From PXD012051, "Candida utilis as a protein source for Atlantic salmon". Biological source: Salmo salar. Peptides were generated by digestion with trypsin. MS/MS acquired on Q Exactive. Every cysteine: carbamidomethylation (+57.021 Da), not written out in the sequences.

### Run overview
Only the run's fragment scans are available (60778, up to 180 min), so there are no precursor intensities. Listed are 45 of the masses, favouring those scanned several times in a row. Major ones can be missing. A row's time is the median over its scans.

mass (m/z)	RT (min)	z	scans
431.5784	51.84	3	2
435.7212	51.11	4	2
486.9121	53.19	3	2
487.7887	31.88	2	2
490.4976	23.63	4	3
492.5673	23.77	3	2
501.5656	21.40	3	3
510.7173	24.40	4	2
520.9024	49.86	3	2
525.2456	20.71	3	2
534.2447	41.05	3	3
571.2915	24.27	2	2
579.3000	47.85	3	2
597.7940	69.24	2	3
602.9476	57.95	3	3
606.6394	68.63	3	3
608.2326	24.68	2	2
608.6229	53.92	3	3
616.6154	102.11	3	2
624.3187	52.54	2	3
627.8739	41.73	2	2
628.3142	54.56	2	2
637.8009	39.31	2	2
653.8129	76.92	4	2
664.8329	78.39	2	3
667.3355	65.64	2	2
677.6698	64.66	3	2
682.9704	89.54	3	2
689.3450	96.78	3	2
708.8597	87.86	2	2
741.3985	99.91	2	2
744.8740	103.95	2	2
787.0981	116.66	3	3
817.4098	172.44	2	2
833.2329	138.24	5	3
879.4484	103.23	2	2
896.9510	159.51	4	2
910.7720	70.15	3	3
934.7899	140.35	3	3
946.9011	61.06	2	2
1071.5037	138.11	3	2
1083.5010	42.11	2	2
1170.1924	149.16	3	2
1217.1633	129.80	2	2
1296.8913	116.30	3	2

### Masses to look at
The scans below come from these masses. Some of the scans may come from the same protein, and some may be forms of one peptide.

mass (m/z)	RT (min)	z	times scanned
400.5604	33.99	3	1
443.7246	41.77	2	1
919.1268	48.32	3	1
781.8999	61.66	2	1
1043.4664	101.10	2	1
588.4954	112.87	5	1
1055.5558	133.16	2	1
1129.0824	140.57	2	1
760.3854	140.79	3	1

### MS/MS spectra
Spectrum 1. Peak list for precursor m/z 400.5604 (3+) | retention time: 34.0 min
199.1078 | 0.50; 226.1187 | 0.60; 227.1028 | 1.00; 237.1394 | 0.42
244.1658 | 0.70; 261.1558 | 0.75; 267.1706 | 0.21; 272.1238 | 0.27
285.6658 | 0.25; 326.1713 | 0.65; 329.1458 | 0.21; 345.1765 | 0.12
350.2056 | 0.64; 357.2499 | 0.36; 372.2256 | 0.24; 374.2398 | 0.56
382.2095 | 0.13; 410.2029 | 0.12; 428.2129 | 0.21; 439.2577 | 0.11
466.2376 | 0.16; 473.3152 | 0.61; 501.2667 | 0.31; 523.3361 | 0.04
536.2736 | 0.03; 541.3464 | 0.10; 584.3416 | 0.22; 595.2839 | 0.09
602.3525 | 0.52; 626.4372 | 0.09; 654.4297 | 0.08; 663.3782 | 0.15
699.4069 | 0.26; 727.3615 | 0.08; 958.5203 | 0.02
Peak annotations: {"y2": 261.1558, "y3": 374.2398, "y5": 602.3525, "y6": 699.4069, "y6++": 350.2056, "b3": 345.1765, "b5": 501.2667, "b7": 727.3615, "y5-H2O": 584.3416, "int. DGV": 272.1238, "int. VPE": 326.1713, "int. PEVL": 439.2577}
Likeliest peptide: TKDGVPEVLNK
Certainty: firm
Source protein: Lipocalin (LIPO, B5XCL8)

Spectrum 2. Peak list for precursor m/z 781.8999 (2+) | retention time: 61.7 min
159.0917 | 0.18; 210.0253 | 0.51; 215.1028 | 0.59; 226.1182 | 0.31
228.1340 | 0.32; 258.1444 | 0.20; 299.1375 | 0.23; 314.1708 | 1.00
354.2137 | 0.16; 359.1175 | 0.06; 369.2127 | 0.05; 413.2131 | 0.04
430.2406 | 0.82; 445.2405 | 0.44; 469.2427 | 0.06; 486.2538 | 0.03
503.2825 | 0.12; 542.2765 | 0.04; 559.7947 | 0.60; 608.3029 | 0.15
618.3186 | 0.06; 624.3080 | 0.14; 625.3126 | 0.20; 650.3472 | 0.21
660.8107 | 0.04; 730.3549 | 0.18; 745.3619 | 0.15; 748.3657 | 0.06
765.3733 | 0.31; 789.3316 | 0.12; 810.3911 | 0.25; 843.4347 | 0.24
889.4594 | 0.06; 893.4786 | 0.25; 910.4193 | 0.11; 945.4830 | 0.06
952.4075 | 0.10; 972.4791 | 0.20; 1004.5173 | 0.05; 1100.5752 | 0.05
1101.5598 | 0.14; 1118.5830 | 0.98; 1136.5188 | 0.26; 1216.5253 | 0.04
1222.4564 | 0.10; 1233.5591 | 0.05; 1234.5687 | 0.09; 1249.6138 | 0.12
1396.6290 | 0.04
Peak annotations: {"y4": 503.2825, "y5": 650.3472, "y6": 765.3733, "y7": 893.4786, "y9": 1118.5830, "y9++": 559.7947, "y10": 1249.6138, "y10++": 625.3126, "b2": 215.1028, "b3": 314.1708, "y2-H2O": 258.1444, "y4-NH3": 486.2538, "y8-NH3": 1004.5173, "y9-H2O": 1100.5752, "y9-NH3": 1101.5598, "int. PQ": 226.1182, "int. NL": 228.1340, "int. PQK": 354.2137, "int. PQKD": 469.2427, "int. PQKDFN": 730.3549}
Likeliest peptide: VDVMPQKDFNLEK
Certainty: firm
Source protein: Lipocalin (LIPO, B5XCL8)

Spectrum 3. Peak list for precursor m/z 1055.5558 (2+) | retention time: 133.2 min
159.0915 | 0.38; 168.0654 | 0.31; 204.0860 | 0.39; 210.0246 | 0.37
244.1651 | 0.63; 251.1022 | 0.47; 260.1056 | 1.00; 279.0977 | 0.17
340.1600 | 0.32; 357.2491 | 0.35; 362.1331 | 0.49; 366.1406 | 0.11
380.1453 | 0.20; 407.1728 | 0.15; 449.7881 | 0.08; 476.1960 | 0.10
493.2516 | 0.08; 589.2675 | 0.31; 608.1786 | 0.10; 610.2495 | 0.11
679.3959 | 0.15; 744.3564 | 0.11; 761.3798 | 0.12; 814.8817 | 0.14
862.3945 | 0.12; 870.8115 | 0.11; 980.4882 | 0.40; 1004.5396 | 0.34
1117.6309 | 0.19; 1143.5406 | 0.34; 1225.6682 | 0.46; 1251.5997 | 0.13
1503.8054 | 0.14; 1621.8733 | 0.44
Peak annotations: {"y2": 244.1651, "y3": 357.2491, "y9": 1004.5396, "y10": 1117.6309, "y14": 1503.8054, "b2": 260.1056, "b3": 407.1728, "b4-H2O": 476.1960}
Likeliest peptide: MQFSLDTGIISDNIAFLPK
Certainty: good
Source protein: Lipocalin (LIPO, B5XCL8)

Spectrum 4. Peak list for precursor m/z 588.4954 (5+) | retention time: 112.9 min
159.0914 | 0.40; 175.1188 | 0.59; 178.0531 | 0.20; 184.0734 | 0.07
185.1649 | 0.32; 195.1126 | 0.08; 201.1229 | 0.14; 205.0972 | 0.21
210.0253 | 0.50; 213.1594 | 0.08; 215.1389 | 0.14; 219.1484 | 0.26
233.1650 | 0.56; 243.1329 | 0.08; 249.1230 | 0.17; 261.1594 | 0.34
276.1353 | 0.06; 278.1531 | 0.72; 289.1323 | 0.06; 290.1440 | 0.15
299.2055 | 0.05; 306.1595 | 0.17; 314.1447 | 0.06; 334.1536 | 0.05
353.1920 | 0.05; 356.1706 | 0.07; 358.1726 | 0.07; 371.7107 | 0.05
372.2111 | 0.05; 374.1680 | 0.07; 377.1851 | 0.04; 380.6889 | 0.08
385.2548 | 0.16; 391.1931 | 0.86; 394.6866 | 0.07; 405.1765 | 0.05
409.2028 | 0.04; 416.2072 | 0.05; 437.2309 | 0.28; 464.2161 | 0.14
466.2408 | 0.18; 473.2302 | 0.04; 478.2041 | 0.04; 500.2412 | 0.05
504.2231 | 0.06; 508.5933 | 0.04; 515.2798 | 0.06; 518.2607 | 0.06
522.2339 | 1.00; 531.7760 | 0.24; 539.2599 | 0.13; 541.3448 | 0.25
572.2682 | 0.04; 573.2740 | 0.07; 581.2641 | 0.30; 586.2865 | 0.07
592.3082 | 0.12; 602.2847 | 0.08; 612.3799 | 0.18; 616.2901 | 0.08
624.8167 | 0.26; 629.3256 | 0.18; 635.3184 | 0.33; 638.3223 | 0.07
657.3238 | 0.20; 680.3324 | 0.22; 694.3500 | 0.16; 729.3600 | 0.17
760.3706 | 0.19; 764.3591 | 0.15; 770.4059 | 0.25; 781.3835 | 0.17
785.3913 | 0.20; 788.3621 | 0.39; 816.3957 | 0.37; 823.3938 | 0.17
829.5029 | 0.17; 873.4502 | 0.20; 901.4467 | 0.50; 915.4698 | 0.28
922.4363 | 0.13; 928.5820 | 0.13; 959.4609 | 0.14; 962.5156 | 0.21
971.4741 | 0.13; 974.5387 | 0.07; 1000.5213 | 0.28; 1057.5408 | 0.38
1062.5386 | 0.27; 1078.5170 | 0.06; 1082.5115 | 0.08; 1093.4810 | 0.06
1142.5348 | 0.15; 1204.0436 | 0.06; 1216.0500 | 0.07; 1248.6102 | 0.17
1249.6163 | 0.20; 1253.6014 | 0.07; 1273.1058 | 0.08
Peak annotations: {"y2": 278.1531, "y4": 464.2161, "y5": 592.3082, "y6": 729.3600, "y7": 816.3957, "y8": 915.4698, "y9": 1062.5386, "y9++": 531.7760, "y10": 1248.6102, "y10++": 624.8167, "b4": 416.2072, "b5": 602.2847, "b6": 788.3621, "b6++": 394.6866, "b7": 901.4467, "b8": 1000.5213, "b9": 1057.5408, "b11++": 638.3223, "b14++": 781.3835, "y10-NH3++": 616.2901, "y14-NH3++": 823.3938, "b11-H2O++": 629.3256, "b12-NH3++": 680.3324, "a6": 760.3706, "a7": 873.4502, "int. GFA": 276.1353, "int. NAQ": 314.1447, "int. SHK": 353.1920, "int. ATNA": 358.1726, "int. GRWW": 586.2865, "imm. W": 159.0914, "y10 isotope": 1249.6163}
Likeliest peptide: MAGRWWIVGFATNAQWFVSHKADMK picked at isotope +1
Certainty: firm
Source protein: Lipocalin (LIPO, B5XCL8)

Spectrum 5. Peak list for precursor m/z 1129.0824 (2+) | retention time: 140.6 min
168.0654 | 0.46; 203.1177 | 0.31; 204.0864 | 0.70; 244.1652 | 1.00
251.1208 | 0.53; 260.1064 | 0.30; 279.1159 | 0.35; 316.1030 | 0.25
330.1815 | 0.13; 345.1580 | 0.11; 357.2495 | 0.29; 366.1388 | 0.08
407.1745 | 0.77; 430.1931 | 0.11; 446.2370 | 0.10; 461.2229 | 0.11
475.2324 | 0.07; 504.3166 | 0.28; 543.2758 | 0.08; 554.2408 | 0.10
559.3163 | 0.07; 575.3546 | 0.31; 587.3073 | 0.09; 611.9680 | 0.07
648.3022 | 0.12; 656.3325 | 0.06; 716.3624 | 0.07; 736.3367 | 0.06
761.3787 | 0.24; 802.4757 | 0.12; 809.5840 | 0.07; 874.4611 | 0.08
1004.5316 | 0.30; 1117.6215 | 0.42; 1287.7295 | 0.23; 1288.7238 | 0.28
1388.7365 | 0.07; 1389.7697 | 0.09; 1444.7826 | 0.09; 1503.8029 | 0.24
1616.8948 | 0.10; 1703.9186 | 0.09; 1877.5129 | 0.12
Compared with scan 3, the neutral mass is about 147.05 Da heavier. The peaks in common include scan 3's y2, y3, y9, y10 and y14.
Peak annotations: {"y2": 244.1652, "y3": 357.2495, "y4": 504.3166, "y5": 575.3546, "y7": 802.4757, "y9": 1004.5316, "y10": 1117.6215, "y10++": 559.3163, "y12": 1287.7295, "y14": 1503.8029, "y15": 1616.8948, "y16": 1703.9186, "b2": 279.1159, "b3": 407.1745, "b4": 554.2408, "a2": 251.1208, "int. MQ": 260.1064, "int. ISDN": 430.1931, "int. NIAF": 446.2370, "y12 isotope": 1288.7238}
Likeliest peptide: FMQFSLDTGIISDNIAFLPK
Certainty: firm
Source protein: Lipocalin (LIPO, B5XCL8)

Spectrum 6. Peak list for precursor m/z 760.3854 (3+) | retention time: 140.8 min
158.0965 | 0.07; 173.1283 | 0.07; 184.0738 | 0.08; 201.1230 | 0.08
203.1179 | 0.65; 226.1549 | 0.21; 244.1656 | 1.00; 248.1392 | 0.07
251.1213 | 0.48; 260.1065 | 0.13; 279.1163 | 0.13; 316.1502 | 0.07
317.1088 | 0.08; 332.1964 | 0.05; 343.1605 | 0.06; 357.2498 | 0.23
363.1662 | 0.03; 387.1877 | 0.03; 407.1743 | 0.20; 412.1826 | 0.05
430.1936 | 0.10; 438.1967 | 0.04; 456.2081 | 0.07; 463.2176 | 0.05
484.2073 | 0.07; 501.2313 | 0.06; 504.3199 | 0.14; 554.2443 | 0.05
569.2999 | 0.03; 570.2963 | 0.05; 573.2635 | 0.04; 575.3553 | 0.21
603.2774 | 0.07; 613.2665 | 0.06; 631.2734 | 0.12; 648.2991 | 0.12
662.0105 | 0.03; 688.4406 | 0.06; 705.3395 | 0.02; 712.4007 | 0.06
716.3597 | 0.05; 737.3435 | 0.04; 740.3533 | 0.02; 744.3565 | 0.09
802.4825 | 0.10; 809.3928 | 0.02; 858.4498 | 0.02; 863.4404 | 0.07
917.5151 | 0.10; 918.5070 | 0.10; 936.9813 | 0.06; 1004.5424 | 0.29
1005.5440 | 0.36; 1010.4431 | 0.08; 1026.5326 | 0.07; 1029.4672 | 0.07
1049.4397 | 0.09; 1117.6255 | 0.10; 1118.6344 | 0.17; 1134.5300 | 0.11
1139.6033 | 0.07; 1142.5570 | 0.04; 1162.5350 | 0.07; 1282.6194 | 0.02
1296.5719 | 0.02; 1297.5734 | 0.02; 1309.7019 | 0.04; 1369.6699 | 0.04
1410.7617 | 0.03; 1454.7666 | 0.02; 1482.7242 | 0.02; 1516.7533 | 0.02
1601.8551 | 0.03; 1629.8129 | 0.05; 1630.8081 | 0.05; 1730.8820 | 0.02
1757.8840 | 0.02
Peak annotations: no assignments
Likeliest peptide: unassigned

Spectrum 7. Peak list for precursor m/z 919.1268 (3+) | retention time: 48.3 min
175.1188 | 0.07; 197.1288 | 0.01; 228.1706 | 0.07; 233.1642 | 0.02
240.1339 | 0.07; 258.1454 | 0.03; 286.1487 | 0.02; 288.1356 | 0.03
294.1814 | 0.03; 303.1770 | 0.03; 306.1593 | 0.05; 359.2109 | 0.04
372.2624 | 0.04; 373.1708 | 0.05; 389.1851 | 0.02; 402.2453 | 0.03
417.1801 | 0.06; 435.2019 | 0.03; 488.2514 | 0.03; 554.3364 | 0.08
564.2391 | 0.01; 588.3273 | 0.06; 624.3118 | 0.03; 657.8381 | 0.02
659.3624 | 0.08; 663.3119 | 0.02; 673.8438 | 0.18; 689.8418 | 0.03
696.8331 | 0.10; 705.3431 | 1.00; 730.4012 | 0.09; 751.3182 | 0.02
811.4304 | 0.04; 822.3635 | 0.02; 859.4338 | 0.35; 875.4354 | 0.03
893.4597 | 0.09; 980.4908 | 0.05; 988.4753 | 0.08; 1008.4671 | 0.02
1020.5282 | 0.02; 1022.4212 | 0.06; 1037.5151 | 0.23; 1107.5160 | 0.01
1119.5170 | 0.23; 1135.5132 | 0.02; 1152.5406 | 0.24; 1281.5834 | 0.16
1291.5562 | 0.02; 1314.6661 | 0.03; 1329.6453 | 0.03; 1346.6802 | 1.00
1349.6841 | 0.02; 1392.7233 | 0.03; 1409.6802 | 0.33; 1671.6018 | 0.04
Peak annotations: no assignments
Likeliest peptide: no reliable match

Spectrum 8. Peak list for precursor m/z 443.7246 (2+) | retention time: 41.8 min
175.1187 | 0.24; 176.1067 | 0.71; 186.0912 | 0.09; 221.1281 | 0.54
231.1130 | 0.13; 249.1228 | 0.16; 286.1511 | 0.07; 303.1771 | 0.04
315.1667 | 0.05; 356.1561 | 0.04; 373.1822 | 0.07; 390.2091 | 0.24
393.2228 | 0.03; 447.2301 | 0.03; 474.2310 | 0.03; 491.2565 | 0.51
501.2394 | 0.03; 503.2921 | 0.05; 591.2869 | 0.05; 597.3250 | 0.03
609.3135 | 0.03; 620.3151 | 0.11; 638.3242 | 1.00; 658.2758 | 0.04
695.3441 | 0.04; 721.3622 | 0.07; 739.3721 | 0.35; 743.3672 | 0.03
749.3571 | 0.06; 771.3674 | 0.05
Peak annotations: {"y1": 175.1187, "y2": 303.1771, "y3": 390.2091, "y4": 491.2565, "y5": 638.3242, "y6": 739.3721, "b2": 249.1228, "y2-NH3": 286.1511, "y3-NH3": 373.1822, "y4-NH3": 474.2310, "y5-H2O": 620.3151, "y6-H2O": 721.3622, "b2-H2O": 231.1130, "a2": 221.1281}
Likeliest peptide: FTFTSQR
Certainty: firm
Source protein: Lipocalin (LIPO, B5XCL8)

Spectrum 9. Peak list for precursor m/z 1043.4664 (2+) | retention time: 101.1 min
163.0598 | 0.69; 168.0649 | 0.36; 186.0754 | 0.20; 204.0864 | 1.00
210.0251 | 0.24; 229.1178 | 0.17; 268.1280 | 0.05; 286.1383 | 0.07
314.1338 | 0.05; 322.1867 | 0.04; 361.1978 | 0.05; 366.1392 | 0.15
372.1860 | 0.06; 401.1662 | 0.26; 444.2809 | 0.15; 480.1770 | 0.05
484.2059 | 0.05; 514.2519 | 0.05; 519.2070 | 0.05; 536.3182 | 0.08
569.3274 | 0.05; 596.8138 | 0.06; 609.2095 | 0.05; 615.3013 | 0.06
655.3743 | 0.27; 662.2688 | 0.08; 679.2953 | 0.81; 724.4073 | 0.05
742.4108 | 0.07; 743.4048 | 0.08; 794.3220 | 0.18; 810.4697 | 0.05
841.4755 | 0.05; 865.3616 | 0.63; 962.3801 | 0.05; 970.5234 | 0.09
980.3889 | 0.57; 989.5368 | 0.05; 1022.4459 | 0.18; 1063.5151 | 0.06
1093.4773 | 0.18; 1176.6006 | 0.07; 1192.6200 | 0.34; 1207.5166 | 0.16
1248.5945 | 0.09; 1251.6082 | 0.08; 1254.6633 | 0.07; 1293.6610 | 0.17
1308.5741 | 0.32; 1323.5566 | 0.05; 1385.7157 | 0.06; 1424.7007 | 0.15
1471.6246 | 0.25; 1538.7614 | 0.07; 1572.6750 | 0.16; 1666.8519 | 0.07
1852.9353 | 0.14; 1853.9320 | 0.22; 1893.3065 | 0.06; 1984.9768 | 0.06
Peak annotations: {"y2": 361.1978, "y5": 679.2953, "y6": 794.3220, "y7": 865.3616, "y8": 980.3889, "y9": 1093.4773, "y10": 1207.5166, "y11": 1308.5741, "y12": 1471.6246, "y13": 1572.6750, "b3": 286.1383, "b4": 401.1662, "b5": 514.2519, "b6": 615.3013, "y5-NH3": 662.2688, "y8-H2O": 962.3801, "b3-H2O": 268.1280}
Likeliest peptide: GDLDLTYTNLN[+0.9840]ADGTCWR
Certainty: firm
Source protein: Lipocalin (LIPO, B5XCL8)

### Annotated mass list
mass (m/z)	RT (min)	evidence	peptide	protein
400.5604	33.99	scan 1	TKDGVPEVLNK	LIPO
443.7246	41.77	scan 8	FTFTSQR	LIPO
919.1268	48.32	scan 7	unknown	-
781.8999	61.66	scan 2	VDVMPQKDFNLEK	LIPO
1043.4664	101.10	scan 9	GDLDLTYTNLN[+0.9840]ADGTCWR	LIPO
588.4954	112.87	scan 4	MAGRWWIVGFATNAQWFVSHKADMK picked at isotope +1	LIPO
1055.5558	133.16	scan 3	MQFSLDTGIISDNIAFLPK	LIPO
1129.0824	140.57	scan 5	FMQFSLDTGIISDNIAFLPK	LIPO
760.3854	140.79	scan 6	unknown	-

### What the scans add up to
- Scans 1, 2, 3, 4, 5, 8 and 9: 7 peptides of Lipocalin (LIPO, B5XCL8). These scans cover residues 18-55, 67-84, 98-104, 129-139 and 155-174 of its 181 residues.